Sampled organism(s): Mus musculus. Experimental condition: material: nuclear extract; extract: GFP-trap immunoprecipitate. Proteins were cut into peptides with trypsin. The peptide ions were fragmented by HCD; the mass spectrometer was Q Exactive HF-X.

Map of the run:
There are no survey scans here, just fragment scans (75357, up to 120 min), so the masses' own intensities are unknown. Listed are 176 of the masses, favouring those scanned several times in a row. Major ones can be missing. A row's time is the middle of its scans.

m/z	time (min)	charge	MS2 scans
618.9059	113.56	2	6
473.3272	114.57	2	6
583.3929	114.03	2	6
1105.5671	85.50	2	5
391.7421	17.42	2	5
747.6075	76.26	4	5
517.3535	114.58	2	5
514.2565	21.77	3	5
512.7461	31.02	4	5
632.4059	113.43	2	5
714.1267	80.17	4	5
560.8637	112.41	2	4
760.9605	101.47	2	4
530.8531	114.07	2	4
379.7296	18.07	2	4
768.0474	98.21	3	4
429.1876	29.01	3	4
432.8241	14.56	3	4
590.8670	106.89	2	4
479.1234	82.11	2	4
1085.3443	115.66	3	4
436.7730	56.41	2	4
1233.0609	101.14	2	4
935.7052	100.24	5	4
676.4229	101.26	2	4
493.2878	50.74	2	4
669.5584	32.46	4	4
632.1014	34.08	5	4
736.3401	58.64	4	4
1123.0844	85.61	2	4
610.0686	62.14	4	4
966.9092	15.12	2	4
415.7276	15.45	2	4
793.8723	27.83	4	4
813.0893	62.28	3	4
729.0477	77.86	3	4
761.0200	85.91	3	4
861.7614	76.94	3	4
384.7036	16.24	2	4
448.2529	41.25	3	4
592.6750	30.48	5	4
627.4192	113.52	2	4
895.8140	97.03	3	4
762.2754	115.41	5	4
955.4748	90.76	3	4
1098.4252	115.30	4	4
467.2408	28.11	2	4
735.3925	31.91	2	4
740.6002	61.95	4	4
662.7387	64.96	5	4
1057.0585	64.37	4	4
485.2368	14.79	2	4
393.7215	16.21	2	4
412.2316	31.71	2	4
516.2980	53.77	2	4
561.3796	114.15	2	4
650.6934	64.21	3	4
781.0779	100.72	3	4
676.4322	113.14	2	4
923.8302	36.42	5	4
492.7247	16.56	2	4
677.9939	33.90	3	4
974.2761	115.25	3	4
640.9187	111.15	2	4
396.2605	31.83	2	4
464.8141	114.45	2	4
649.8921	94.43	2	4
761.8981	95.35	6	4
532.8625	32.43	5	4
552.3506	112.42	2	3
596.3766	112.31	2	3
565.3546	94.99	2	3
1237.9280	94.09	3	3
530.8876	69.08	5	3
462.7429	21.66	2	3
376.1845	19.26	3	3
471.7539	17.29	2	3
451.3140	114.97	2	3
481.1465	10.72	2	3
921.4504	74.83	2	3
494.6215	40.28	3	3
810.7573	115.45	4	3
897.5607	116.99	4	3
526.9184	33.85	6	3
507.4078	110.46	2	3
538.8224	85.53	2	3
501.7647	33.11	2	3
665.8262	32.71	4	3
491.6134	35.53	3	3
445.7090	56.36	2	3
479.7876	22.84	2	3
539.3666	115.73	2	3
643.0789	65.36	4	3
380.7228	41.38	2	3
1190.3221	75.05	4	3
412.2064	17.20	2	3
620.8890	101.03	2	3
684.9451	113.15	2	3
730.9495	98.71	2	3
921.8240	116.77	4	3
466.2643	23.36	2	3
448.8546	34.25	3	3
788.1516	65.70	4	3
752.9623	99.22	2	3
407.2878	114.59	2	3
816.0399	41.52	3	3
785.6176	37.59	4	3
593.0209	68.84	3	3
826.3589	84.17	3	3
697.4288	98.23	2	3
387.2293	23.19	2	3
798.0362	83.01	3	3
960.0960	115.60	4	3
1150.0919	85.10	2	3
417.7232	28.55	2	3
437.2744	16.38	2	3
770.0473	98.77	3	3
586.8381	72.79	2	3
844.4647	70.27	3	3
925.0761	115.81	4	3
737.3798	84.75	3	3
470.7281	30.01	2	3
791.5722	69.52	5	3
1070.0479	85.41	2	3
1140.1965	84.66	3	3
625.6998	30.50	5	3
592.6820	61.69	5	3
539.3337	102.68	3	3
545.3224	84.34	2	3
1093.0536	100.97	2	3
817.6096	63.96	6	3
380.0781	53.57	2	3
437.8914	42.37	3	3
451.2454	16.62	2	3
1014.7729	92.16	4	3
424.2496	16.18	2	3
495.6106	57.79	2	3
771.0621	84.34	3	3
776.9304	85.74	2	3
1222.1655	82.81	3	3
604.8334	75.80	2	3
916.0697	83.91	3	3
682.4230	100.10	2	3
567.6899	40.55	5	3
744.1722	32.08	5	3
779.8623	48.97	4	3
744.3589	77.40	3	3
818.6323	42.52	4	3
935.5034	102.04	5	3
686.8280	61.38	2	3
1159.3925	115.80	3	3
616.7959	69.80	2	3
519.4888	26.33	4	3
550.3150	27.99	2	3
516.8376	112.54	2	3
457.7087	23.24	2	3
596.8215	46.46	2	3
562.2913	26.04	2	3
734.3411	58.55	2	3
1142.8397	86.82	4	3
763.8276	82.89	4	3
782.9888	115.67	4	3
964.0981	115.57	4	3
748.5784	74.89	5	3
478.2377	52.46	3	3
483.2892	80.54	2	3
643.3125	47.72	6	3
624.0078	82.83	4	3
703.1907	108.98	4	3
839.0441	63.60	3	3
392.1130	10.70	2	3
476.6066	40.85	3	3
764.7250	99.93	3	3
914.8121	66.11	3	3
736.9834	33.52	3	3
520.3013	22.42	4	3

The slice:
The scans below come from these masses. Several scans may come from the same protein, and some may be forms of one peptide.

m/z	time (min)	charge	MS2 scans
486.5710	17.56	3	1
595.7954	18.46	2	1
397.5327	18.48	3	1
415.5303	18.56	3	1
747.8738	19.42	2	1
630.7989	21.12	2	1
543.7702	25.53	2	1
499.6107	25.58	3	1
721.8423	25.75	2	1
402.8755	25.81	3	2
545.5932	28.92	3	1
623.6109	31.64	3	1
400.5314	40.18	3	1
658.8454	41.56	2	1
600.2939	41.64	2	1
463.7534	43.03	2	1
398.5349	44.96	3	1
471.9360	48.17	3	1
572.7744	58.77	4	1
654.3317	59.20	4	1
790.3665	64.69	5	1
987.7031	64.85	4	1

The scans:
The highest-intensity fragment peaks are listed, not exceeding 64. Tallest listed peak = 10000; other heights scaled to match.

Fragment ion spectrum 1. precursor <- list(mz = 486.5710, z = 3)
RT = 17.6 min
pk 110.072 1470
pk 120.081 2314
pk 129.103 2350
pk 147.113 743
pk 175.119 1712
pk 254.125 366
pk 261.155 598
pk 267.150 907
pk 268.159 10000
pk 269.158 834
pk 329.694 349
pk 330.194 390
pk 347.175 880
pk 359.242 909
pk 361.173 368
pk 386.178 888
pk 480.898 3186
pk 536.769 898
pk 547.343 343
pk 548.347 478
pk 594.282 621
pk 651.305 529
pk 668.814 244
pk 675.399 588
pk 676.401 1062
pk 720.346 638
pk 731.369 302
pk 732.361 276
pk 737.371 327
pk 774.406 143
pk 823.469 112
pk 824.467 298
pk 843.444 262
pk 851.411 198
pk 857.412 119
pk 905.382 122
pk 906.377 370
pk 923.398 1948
Match: NRDTPHSDFRGR (confidence 90%)
Peak assignments: 110.072 H immonium, 120.081 F immonium, 175.119 y1, 254.125 b2-NH3, 268.159 y4 2+, 361.173 b6 2+, 386.178 b3, 480.898 precursor-NH3 3+, 536.769 y9 2+, 594.282 y10 2+, 720.346 y6-NH3, 737.371 y6, 905.382 b8-H2O, 906.377 b8-NH3, 923.398 b8

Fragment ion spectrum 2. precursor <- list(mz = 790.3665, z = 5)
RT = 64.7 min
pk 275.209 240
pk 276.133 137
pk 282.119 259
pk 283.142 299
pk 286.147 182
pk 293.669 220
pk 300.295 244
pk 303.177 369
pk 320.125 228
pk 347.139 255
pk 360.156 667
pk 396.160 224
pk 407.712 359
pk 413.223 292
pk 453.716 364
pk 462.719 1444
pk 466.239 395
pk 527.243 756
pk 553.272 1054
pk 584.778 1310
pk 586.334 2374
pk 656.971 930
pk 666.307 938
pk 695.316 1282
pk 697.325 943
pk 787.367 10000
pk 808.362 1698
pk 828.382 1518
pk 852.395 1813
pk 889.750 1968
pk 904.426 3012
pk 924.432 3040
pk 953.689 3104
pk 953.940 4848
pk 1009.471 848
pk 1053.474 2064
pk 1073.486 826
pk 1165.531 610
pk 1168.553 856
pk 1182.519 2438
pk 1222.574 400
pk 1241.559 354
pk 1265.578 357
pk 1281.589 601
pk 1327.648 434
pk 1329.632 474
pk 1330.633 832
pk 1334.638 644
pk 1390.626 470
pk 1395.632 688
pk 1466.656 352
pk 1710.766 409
Match: HSGNFPGRDSLPFDFQGHSGPPFANVEEHSFSYGGR[+14.0157] (confidence 85%); none of these (confidence 15%)
Peak assignments: 276.133 int(FQ), 282.119 b3, 286.147 y3-NH3, 303.177 y3, 360.156 int(PFD), 396.160 b4, 453.716 y8-H2O 2+, 462.719 y8 2+, 466.239 y4, 527.243 y9 2+, 553.272 y5, 584.778 b11 2+, 666.307 b18 3+, 695.316 b19 3+, 787.367 y7, 889.750 b25 3+, 904.426 y16 2+, 924.432 y8, 1053.474 y9, 1073.486 y20 2+, 1168.553 b11, 1182.519 y10, 1241.559 b23 2+, 1265.578 b12, 1281.589 y11, 1390.626 y25 2+, 1395.632 y12, 1466.656 y13, 1710.766 y15

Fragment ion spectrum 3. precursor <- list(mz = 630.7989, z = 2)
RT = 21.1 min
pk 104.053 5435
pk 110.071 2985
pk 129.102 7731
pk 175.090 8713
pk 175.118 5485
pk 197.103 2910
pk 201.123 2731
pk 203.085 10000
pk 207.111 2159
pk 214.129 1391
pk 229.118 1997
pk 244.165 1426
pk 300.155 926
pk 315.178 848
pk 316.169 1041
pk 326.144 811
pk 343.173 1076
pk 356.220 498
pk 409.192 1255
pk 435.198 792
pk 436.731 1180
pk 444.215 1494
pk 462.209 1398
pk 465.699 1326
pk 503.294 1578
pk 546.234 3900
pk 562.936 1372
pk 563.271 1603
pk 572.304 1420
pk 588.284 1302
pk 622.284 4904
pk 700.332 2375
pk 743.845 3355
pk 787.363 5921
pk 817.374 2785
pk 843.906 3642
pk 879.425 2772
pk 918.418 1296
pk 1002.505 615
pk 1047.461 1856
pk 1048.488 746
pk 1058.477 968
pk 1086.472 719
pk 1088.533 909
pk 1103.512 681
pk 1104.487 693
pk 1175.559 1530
Match: GRETPHMNYR (confidence 99%)
Peak assignments: 104.053 M immonium, 110.071 H immonium, 175.118 y1, 197.103 b2-NH3, 214.129 b2, 315.178 a3, 326.144 b3-NH3, 343.173 b3, 409.192 y6 2+, 435.198 y3-NH3, 444.215 b4, 462.209 b8 2+, 622.284 precursor-NH3 2+, 817.374 y6, 918.418 y7, 1047.461 y8, 1058.477 a9, 1086.472 b9
Apparently also in the isolation window: MALSSSHSSEGRSPPSSGK, charge 3, m/z 630.30; its peaks: 203.085 b2, 316.169 b3, 572.304 y6, 1088.533 y11, 1175.559 y12

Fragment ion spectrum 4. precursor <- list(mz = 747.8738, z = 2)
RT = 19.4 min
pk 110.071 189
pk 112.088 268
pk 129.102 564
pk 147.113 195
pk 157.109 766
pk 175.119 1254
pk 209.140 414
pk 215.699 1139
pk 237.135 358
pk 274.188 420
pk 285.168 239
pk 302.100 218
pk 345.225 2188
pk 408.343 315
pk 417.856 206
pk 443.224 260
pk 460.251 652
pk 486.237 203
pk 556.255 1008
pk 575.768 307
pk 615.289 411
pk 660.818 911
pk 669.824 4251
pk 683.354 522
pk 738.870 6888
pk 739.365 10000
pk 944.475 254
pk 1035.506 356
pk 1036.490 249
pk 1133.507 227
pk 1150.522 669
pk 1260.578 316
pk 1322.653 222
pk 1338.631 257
Match: RQSNETYRDAVR (confidence 99%)
Peak assignments: 112.088 R-NH3 immonium, 157.109 y1-H2O, 175.119 y1, 274.188 y2, 285.168 b2, 345.225 y3, 443.224 y4-NH3, 460.251 y4, 486.237 b4, 575.768 b9 2+, 615.289 b5, 660.818 b11 2+, 669.824 y11 2+, 738.870 precursor-H2O 2+, 739.365 precursor-NH3 2+, 1035.506 b8, 1133.507 b9-NH3, 1150.522 b9, 1338.631 y11

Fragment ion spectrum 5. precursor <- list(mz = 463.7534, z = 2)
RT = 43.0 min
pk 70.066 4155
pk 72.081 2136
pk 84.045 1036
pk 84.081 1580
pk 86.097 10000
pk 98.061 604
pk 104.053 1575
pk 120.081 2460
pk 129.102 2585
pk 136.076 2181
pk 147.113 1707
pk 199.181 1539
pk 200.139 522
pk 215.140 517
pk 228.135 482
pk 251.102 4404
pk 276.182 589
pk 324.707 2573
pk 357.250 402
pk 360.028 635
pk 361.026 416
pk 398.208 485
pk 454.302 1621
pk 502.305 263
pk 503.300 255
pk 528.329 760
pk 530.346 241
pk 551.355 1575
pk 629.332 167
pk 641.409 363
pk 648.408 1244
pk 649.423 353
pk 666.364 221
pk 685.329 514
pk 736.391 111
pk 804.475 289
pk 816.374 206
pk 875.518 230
Match: DYPPPPLK (confidence 98%)
Peak assignments: 70.066 P immonium, 84.081 K-NH3 immonium, 86.097 L/I immonium, 129.102 y1-H2O, 136.076 Y immonium, 147.113 y1, 251.102 a2, 276.182 y5 2+, 324.707 y6 2+, 357.250 y3, 454.302 y4, 502.305 int(PPPPL), 551.355 y5, 648.408 y6

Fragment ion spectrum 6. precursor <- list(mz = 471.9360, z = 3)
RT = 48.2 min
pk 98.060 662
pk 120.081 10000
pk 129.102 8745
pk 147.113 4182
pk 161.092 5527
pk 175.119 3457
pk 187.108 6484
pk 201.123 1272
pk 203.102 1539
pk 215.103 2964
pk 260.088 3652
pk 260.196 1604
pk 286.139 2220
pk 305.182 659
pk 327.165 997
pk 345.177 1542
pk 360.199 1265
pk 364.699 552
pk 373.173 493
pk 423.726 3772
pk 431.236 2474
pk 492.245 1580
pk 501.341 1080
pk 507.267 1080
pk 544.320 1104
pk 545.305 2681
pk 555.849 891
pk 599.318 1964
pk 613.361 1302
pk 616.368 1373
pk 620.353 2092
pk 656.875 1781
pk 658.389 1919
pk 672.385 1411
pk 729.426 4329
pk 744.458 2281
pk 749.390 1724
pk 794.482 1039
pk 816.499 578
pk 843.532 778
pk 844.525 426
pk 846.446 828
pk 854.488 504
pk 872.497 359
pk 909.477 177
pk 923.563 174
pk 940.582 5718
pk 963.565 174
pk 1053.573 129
Match: TSDGIPVKDLQLK (confidence 99%)
Peak assignments: 129.102 y1-H2O, 147.113 y1, 161.092 a2, 260.088 int(SDG), 260.196 y2, 373.173 int(SDGI), 501.341 y4, 555.849 y10 2+, 613.361 y11 2+, 616.368 y5, 656.875 y12 2+, 744.458 y6, 843.532 y7, 923.563 y8-NH3, 940.582 y8
Apparently also in the isolation window: DVALLQER, charge 2, m/z 472.26; its peaks: 175.119 y1, 215.103 b2, 286.139 b3, 545.305 y4, 658.389 y5, 729.426 y6

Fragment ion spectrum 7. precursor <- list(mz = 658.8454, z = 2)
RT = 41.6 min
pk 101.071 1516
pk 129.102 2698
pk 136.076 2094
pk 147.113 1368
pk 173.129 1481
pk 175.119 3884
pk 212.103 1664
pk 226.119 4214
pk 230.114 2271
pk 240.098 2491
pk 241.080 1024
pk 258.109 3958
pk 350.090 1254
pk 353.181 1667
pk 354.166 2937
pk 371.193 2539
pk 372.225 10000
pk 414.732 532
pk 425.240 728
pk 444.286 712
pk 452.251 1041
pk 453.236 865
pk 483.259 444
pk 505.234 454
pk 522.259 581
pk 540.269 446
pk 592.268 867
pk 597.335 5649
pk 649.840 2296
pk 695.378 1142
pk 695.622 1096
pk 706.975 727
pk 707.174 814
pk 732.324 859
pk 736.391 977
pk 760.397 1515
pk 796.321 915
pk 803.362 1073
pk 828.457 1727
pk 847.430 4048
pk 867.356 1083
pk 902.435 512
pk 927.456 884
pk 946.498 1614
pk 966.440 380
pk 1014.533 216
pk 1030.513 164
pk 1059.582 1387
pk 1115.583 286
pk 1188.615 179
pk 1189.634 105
Match: QELVSYPQPQK (confidence 99%)
Peak assignments: 101.071 a1, 129.102 y1-H2O, 136.076 Y immonium, 147.113 y1, 226.119 int(PQ), 230.114 a2, 240.098 b2-H2O, 241.080 b2-NH3, 258.109 b2, 353.181 b3-H2O, 354.166 b3-NH3, 371.193 b3, 372.225 y3, 452.251 b4-H2O, 453.236 b4-NH3, 483.259 y4-NH3, 540.269 b5-NH3, 597.335 y5, 649.840 precursor-H2O 2+, 760.397 y6, 847.430 y7, 927.456 b8-H2O, 946.498 y8, 1059.582 y9, 1188.615 y10

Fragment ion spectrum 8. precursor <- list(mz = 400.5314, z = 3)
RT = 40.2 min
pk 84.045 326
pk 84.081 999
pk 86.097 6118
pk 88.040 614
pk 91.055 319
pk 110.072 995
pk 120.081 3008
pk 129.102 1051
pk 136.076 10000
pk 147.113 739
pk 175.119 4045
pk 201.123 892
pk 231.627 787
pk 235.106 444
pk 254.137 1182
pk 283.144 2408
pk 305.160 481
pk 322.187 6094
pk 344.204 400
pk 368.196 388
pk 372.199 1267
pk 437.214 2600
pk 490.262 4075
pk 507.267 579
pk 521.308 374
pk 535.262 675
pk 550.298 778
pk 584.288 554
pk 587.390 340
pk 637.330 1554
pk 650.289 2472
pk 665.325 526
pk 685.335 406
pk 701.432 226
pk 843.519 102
Match: GRGTYDLDFR (confidence 99%)
Peak assignments: 86.097 L/I immonium, 88.040 D immonium, 120.081 F immonium, 136.076 Y immonium, 175.119 y1, 305.160 y2-NH3, 322.187 y2, 344.204 a4, 372.199 b4, 437.214 y3, 507.267 a5, 535.262 b5, 550.298 y4, 650.289 b6, 665.325 y5

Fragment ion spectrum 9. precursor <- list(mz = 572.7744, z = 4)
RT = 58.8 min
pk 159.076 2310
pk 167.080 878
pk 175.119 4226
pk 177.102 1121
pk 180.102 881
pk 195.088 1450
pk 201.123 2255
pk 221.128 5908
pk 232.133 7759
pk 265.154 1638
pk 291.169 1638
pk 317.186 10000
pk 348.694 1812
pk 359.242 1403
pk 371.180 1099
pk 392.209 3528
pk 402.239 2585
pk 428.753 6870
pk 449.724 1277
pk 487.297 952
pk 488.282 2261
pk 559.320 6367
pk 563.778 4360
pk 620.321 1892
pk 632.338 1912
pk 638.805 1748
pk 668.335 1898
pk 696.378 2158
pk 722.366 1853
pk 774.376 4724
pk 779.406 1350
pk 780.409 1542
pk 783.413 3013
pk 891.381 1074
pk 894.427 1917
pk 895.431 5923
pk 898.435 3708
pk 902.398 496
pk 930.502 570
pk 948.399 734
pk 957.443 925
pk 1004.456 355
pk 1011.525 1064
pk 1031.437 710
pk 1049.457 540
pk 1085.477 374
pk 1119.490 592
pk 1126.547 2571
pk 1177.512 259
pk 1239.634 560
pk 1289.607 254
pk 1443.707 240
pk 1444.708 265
Match: TGPMGHTYGFIDLDSHAEALR (confidence 99%)
Peak assignments: 159.076 b2, 175.119 y1, 348.694 y6 2+, 359.242 y3, 392.209 y7 2+, 449.724 y8 2+, 488.282 y4, 559.320 y5, 563.778 y10 2+, 620.321 y11 2+, 696.378 y6, 722.366 y13 2+, 783.413 y7, 898.435 y8, 1011.525 y9, 1031.437 b10-H2O, 1049.457 b10, 1126.547 y10, 1239.634 y11, 1443.707 y13, 1444.708 y13 iso1

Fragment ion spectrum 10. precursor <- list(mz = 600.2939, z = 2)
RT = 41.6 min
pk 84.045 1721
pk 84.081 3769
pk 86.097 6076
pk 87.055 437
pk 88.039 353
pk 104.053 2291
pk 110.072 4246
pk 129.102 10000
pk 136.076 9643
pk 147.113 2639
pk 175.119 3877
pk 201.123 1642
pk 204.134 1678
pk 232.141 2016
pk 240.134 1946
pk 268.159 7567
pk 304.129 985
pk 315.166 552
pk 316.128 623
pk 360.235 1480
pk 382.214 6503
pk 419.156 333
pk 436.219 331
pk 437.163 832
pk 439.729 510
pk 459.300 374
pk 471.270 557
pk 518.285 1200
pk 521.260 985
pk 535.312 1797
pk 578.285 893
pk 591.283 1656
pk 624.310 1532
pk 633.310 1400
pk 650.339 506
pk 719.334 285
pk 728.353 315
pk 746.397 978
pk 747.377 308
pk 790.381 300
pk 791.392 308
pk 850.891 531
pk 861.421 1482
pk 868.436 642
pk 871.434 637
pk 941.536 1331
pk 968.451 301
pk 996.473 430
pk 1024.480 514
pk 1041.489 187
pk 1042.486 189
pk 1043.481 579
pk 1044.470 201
Match: GTYDLDFRGR (confidence 99%)
Peak assignments: 86.097 L/I immonium, 88.039 D immonium, 136.076 Y immonium, 175.119 y1, 232.141 y2, 304.129 b3-H2O, 382.214 y6 2+, 419.156 b4-H2O, 437.163 b4, 439.729 y7 2+, 518.285 y4-NH3, 521.260 y8 2+, 535.312 y4, 591.283 precursor-H2O 2+, 633.310 y5-NH3, 650.339 y5, 746.397 y6-NH3, 861.421 y7-NH3, 968.451 b8, 1024.480 y8-NH3

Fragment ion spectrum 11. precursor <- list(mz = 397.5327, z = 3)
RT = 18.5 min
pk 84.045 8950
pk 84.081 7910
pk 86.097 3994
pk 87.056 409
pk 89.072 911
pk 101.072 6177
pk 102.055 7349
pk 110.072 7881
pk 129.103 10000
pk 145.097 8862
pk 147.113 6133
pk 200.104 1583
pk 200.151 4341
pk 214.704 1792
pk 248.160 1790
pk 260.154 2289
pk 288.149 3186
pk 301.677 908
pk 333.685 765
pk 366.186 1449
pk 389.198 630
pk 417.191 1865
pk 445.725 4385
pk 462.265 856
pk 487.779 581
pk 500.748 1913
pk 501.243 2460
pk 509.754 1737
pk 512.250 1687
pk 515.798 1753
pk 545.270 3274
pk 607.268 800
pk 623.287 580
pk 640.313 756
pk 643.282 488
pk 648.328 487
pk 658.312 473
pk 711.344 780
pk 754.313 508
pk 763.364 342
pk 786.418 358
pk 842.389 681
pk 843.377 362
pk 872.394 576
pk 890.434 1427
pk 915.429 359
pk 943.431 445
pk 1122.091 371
Match: TAQPREEMTK (confidence 99%)
Peak assignments: 84.045 E-H2O immonium, 84.081 K-NH3 immonium, 101.072 Q immonium, 102.055 E immonium, 129.103 y1-H2O, 145.097 a2, 147.113 y1, 248.160 y2, 445.725 y7 2+, 500.748 y8-H2O 2+, 501.243 y8-NH3 2+, 509.754 y8 2+, 512.250 int(PREE), 545.270 y9 2+, 890.434 y7, 943.431 b8

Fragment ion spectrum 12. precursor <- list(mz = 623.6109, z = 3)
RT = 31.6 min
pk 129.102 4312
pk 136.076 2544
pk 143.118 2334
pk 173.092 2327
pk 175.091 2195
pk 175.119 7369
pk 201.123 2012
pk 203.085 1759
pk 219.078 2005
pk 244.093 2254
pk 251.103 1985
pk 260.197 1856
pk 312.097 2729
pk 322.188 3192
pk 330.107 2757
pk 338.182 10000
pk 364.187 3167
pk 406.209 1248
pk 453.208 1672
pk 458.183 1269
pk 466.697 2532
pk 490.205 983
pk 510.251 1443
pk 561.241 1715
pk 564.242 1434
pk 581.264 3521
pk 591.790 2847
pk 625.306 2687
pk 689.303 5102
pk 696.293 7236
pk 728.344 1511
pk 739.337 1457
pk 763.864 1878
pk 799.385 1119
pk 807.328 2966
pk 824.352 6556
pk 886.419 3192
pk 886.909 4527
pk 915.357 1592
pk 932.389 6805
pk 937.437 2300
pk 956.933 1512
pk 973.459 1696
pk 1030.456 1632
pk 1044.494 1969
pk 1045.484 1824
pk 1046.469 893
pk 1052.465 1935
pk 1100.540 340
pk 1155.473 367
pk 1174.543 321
Match: MSRDAQQDLQDQDYR (confidence 99%)
Peak assignments: 136.076 Y immonium, 175.119 y1, 219.078 b2, 244.093 int(QD), 338.182 y2, 453.208 y3, 458.183 b8-NH3 2+, 466.697 b8 2+, 490.205 b4, 561.241 b5, 564.242 y4-NH3, 581.264 y4, 689.303 b6, 696.293 y5, 807.328 y6-NH3, 824.352 y6, 915.357 b8-NH3, 932.389 b8, 937.437 y7, 1052.465 y8

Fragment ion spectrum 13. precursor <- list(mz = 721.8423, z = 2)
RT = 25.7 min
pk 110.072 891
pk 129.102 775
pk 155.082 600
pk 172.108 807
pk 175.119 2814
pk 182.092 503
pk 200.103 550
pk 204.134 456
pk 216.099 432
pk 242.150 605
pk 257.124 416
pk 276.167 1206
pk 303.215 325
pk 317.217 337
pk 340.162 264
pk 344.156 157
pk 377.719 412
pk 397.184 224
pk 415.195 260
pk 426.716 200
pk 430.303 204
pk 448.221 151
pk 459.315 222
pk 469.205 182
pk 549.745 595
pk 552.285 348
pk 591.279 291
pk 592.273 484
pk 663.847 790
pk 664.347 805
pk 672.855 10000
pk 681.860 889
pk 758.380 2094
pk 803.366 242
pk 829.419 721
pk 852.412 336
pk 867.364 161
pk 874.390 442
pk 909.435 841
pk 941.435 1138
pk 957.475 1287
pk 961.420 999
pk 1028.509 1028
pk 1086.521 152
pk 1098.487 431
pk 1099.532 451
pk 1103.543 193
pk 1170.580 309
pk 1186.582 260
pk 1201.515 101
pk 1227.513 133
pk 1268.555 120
Match: LQSFDS[+79.9663]PERKR (confidence 95%)
Peak assignments: 175.119 y1, 216.099 int(QS), 242.150 b2, 303.215 y2, 377.719 y6-H3PO4 2+, 459.315 y3, 552.285 y9-H3PO4 2+, 591.279 b5, 592.273 y9-H2O 2+, 672.855 precursor-H3PO4 2+, 852.412 y6, 1170.580 b10-H3PO4, 1268.555 b10

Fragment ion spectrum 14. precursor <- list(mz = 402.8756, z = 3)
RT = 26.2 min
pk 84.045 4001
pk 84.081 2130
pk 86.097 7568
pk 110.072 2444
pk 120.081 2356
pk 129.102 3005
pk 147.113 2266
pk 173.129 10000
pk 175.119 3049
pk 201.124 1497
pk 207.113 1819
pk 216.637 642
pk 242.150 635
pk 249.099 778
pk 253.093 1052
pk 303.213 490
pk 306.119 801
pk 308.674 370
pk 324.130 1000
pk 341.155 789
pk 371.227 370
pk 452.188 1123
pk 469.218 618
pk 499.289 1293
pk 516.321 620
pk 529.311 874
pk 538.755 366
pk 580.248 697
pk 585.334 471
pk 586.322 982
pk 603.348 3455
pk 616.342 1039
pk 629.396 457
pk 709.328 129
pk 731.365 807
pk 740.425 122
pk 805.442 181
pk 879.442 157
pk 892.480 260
Match: LQSFDSPERK (confidence 99%)
Peak assignments: 84.045 E-H2O immonium, 84.081 K-NH3 immonium, 86.097 L/I immonium, 120.081 F immonium, 129.102 y1-H2O, 147.113 y1, 242.150 b2, 303.213 y2, 308.674 y5 2+, 529.311 y4, 538.755 y9-NH3 2+, 616.342 y5, 731.365 y6
Apparently also in the isolation window: HDAQQLQQLK, charge 3, m/z 403.55; its peaks: 253.093 b2, 324.130 b3, 452.188 b4, 580.248 b5, 629.396 y5

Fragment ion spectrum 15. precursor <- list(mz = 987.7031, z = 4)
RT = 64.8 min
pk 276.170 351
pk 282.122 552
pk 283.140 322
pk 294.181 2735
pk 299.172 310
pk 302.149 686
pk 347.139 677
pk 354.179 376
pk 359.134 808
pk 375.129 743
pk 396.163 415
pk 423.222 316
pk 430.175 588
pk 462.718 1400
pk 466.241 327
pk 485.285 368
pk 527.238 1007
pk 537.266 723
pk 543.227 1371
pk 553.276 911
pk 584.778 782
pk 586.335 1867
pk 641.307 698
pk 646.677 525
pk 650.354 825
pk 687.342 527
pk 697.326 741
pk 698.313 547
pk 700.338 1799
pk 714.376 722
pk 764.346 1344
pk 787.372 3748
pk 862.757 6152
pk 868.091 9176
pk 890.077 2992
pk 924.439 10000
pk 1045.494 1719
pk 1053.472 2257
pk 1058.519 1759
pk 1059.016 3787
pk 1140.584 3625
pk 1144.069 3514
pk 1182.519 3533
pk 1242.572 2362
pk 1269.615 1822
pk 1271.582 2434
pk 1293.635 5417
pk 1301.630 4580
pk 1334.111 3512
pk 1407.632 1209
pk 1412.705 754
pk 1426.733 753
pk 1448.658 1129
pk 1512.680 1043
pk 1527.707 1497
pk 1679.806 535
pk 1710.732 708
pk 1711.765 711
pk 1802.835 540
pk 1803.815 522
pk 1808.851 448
Match: HSGNFPGRDSLPFDFQGHSGPPFANVEEHSFSYGGR[+14.0157] (confidence 35%); none of these (confidence 65%)
Peak assignments: 282.122 b3, 302.149 int(FPG), 396.163 b4, 462.718 y8 2+, 466.241 y4, 527.238 y9 2+, 543.227 b5, 553.276 y5, 584.778 b11 2+, 641.307 y11 2+, 698.313 y12 2+, 700.338 y6, 764.346 b14 2+, 787.372 y7, 924.439 y8, 1053.472 y9, 1182.519 y10, 1334.111 b25 2+, 1448.658 y13-H2O, 1512.680 b28 2+, 1527.707 b14, 1802.835 b16

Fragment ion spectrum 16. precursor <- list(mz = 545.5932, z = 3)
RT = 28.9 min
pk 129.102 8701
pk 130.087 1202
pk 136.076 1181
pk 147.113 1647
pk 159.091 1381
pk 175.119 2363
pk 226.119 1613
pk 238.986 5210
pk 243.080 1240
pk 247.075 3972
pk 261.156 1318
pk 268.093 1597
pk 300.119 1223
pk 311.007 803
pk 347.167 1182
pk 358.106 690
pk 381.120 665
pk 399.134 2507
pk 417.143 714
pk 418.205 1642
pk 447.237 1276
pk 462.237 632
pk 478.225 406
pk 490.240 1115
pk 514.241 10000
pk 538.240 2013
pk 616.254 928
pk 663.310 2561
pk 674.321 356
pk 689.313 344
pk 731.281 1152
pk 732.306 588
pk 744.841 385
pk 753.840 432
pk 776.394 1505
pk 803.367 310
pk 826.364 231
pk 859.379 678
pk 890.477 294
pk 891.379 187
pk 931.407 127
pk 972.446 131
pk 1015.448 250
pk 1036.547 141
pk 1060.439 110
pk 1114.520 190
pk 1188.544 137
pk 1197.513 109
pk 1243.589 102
Match: KENEDDKLTDWNK (confidence 99%)
Peak assignments: 129.102 y1-H2O, 130.087 y1-NH3, 147.113 y1, 159.091 W immonium, 261.156 y2, 300.119 b5-NH3 2+, 447.237 y3, 478.225 b8-NH3 2+, 616.254 b5, 663.310 y5, 689.313 y11 2+, 731.281 b6, 744.841 b12 2+, 753.840 y12 2+, 776.394 y6, 859.379 b7, 972.446 b8, 1188.544 b10

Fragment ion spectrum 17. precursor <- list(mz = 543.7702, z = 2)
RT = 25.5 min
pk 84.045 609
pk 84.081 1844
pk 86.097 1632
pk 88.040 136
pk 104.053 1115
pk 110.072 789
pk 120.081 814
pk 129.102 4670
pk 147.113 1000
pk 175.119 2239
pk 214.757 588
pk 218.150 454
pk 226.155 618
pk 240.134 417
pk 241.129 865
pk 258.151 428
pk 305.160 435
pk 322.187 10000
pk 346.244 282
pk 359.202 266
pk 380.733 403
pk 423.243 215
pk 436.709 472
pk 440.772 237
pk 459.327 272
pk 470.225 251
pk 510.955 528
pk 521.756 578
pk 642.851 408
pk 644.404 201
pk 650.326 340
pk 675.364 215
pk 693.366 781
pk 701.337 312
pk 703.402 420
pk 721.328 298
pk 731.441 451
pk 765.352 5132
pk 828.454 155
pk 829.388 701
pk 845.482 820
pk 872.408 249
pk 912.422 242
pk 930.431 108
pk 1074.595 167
Match: TRTYQDFR (confidence 99%)
Peak assignments: 84.045 Q-NH3 immonium, 88.040 D immonium, 120.081 F immonium, 175.119 y1, 241.129 b2-NH3, 305.160 y2-NH3, 322.187 y2, 359.202 b3, 650.326 b5, 765.352 b6, 829.388 y6, 912.422 b7

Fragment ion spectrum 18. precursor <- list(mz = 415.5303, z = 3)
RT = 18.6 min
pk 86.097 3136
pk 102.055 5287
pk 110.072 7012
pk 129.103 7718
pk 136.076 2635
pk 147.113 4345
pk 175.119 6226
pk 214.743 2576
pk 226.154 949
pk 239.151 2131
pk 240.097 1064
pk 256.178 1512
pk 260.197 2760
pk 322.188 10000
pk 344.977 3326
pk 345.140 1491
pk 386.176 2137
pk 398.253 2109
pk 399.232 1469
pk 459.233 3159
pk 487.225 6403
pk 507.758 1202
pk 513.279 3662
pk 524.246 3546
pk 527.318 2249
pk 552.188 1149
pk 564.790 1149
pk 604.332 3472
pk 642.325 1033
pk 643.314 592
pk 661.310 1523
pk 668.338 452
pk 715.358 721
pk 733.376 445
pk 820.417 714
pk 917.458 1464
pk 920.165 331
Against scan 1, the neutral mass is about 213.12 Da lighter. The peaks in common include that scan's b3 and y1. Moved by the same mass: scan 1's y6 to 524.246 (y4 here).
Match: NRDTPHSDFR (confidence 99%)
Peak assignments: 110.072 H immonium, 175.119 y1, 322.188 y2, 386.176 b3, 459.233 a4, 487.225 b4, 524.246 y4, 661.310 y5

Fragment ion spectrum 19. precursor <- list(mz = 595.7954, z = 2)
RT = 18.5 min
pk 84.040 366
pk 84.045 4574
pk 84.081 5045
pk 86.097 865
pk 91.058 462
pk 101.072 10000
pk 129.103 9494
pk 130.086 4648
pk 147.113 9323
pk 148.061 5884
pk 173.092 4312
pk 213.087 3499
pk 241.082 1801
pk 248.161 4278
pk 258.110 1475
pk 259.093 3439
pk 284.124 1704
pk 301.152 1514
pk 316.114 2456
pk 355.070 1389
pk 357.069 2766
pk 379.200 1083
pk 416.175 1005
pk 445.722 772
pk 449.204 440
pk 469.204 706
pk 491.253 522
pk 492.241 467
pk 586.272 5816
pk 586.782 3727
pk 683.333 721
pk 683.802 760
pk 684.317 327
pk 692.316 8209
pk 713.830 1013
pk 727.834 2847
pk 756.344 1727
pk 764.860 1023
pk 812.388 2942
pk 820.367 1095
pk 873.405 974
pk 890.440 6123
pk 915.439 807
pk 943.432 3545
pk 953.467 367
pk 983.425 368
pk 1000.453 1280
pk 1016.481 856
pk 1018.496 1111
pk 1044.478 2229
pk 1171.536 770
Same neutral mass as scan 11, in a different charge state and at about the same time. Shared peaks include scan 11's b8, y1, y2, y7 and y7 2+.
Match: TAQPREEMTK (confidence 99%)
Peak assignments: 84.045 E-H2O immonium, 84.081 K-NH3 immonium, 101.072 Q immonium, 129.103 y1-H2O, 130.086 y1-NH3, 147.113 y1, 173.092 b2, 248.161 y2, 284.124 b3-NH3, 301.152 b3, 379.200 y3, 445.722 y7 2+, 812.388 b7, 873.405 y7-NH3, 890.440 y7, 915.439 a8, 943.432 b8, 1016.481 a9, 1018.496 y8, 1044.478 b9

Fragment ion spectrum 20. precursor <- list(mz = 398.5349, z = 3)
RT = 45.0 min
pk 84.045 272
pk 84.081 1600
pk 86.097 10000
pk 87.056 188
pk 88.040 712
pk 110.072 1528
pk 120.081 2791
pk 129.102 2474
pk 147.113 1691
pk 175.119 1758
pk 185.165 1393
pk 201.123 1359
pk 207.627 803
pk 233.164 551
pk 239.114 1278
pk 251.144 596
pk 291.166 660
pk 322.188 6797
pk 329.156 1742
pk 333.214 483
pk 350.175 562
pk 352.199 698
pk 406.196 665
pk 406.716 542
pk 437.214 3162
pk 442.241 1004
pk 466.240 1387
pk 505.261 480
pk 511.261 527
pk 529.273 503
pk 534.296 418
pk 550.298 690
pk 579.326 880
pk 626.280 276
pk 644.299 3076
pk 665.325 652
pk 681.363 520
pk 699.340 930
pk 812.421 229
Match: GRDLSDLDFR (confidence 99%)
Peak assignments: 86.097 L/I immonium, 88.040 D immonium, 120.081 F immonium, 175.119 y1, 201.123 int(LS), 322.188 y2, 329.156 b3, 437.214 y3, 442.241 b4, 511.261 b5-H2O, 529.273 b5, 550.298 y4, 644.299 b6, 665.325 y5

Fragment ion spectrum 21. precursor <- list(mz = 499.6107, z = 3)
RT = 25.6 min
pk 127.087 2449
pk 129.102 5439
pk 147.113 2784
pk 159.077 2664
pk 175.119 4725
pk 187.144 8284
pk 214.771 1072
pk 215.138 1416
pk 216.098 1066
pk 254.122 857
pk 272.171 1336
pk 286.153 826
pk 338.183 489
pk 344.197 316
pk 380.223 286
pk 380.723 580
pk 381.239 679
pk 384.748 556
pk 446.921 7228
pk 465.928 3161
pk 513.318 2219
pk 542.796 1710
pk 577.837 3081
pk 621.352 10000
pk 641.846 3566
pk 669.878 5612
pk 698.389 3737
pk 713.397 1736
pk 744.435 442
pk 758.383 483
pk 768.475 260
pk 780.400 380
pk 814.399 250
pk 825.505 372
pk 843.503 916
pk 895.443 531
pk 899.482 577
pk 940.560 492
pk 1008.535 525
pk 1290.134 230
Match: TGPSEEKPNRLIR (confidence 99%)
Peak assignments: 159.077 b2, 175.119 y1, 384.748 y6 2+, 446.921 y11 3+, 465.928 y12 3+, 513.318 y8 2+, 577.837 y9 2+, 621.352 y10 2+, 669.878 y11 2+, 698.389 y12 2+

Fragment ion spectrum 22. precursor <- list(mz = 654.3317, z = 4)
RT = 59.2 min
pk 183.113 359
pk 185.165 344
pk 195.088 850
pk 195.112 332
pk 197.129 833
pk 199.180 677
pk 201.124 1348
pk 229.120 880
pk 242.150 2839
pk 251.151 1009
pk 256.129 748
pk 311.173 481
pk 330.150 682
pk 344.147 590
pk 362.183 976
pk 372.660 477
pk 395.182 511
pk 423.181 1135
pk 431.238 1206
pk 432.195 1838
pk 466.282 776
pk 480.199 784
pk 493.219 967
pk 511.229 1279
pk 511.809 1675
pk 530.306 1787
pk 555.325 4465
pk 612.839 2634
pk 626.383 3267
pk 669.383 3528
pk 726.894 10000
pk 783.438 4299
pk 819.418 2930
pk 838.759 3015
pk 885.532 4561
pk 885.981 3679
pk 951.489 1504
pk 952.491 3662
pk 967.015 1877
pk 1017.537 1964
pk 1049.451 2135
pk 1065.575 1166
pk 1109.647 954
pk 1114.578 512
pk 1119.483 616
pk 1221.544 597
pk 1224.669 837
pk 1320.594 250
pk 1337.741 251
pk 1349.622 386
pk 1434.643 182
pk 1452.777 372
Compared with scan 9, this peptide measures about 326.23 Da heavier. The peaks in common include scan 9's b10. Moved by the same mass, divided by the ion's charge: scan 9's y6 2+ to 511.809 (y9 2+ here), y7 to 1109.647 (y10 here), y7 2+ to 555.325 (y10 2+ here), y8 to 1224.669 (y11 here), y8 2+ to 612.839 (y11 2+ here).
Match: TGPMGHTYGFIDLDSHAEALRVVK (confidence 99%)
Peak assignments: 195.088 int(GH), 201.124 int(ID-CO), 229.120 int(ID), 256.129 b3, 344.147 int(DLD), 423.181 b8 2+, 511.809 y9 2+, 555.325 y10 2+, 612.839 y11 2+, 669.383 y12 2+, 726.894 y13 2+, 783.438 y14 2+, 819.418 y22 3+, 967.015 y17 2+, 1017.537 y18 2+, 1049.451 b10, 1109.647 y10, 1114.578 y20 2+, 1224.669 y11, 1452.777 y13

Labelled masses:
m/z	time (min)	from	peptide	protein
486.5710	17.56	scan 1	NRDTPHSDFRGR	Rbm6
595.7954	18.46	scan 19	TAQPREEMTK	Rbm6
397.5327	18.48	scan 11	TAQPREEMTK	Rbm6
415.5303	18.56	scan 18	NRDTPHSDFR	Rbm6
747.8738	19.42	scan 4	RQSNETYRDAVR	Rbm6
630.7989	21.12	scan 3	GRETPHMNYR	Rbm6
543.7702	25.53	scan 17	TRTYQDFR	Rbm6
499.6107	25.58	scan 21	TGPSEEKPNRLIR	Rbm6
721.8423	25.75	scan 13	LQSFDS[+79.9663]PERKR	Rbm6
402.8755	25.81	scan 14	LQSFDSPERK	Rbm6
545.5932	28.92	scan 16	KENEDDKLTDWNK	Rbm6
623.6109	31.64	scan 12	MSRDAQQDLQDQDYR	Rbm6
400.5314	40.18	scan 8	GRGTYDLDFR	Rbm6
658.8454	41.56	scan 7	QELVSYPQPQK	Rbm6
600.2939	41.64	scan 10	GTYDLDFRGR	Rbm6
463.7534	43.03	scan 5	DYPPPPLK	Rbm6
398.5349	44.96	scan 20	GRDLSDLDFR	Rbm6
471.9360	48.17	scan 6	TSDGIPVKDLQLK	Rbm6
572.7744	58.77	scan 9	TGPMGHTYGFIDLDSHAEALR	Rbm6
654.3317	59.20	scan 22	TGPMGHTYGFIDLDSHAEALRVVK	Rbm6
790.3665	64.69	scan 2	HSGNFPGRDSLPFDFQGHSGPPFANVEEHSFSYGGR[+14.0157]	Rbm6
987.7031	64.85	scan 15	HSGNFPGRDSLPFDFQGHSGPPFANVEEHSFSYGGR[+14.0157] (only a guess)	Rbm6, if the peptide is right

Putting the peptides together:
- Scans 1, 2, 3, 4, 5, 6, 7, 8, 9, 10, 11, 12, 13, 14, 16, 17, 18, 19, 20, 21 and 22: 20 peptides of RNA binding motif protein 6 (Rbm6, S4R1W5). These scans cover residues 29-36, 43-78, 147-156, 177-188, 197-206, 249-260, 263-270, 432-459, 478-490, 568-578, 691-714, 927-949, 1015-1025 and 1096-1107 of its 1118 residues. Scan 15 may belong here too.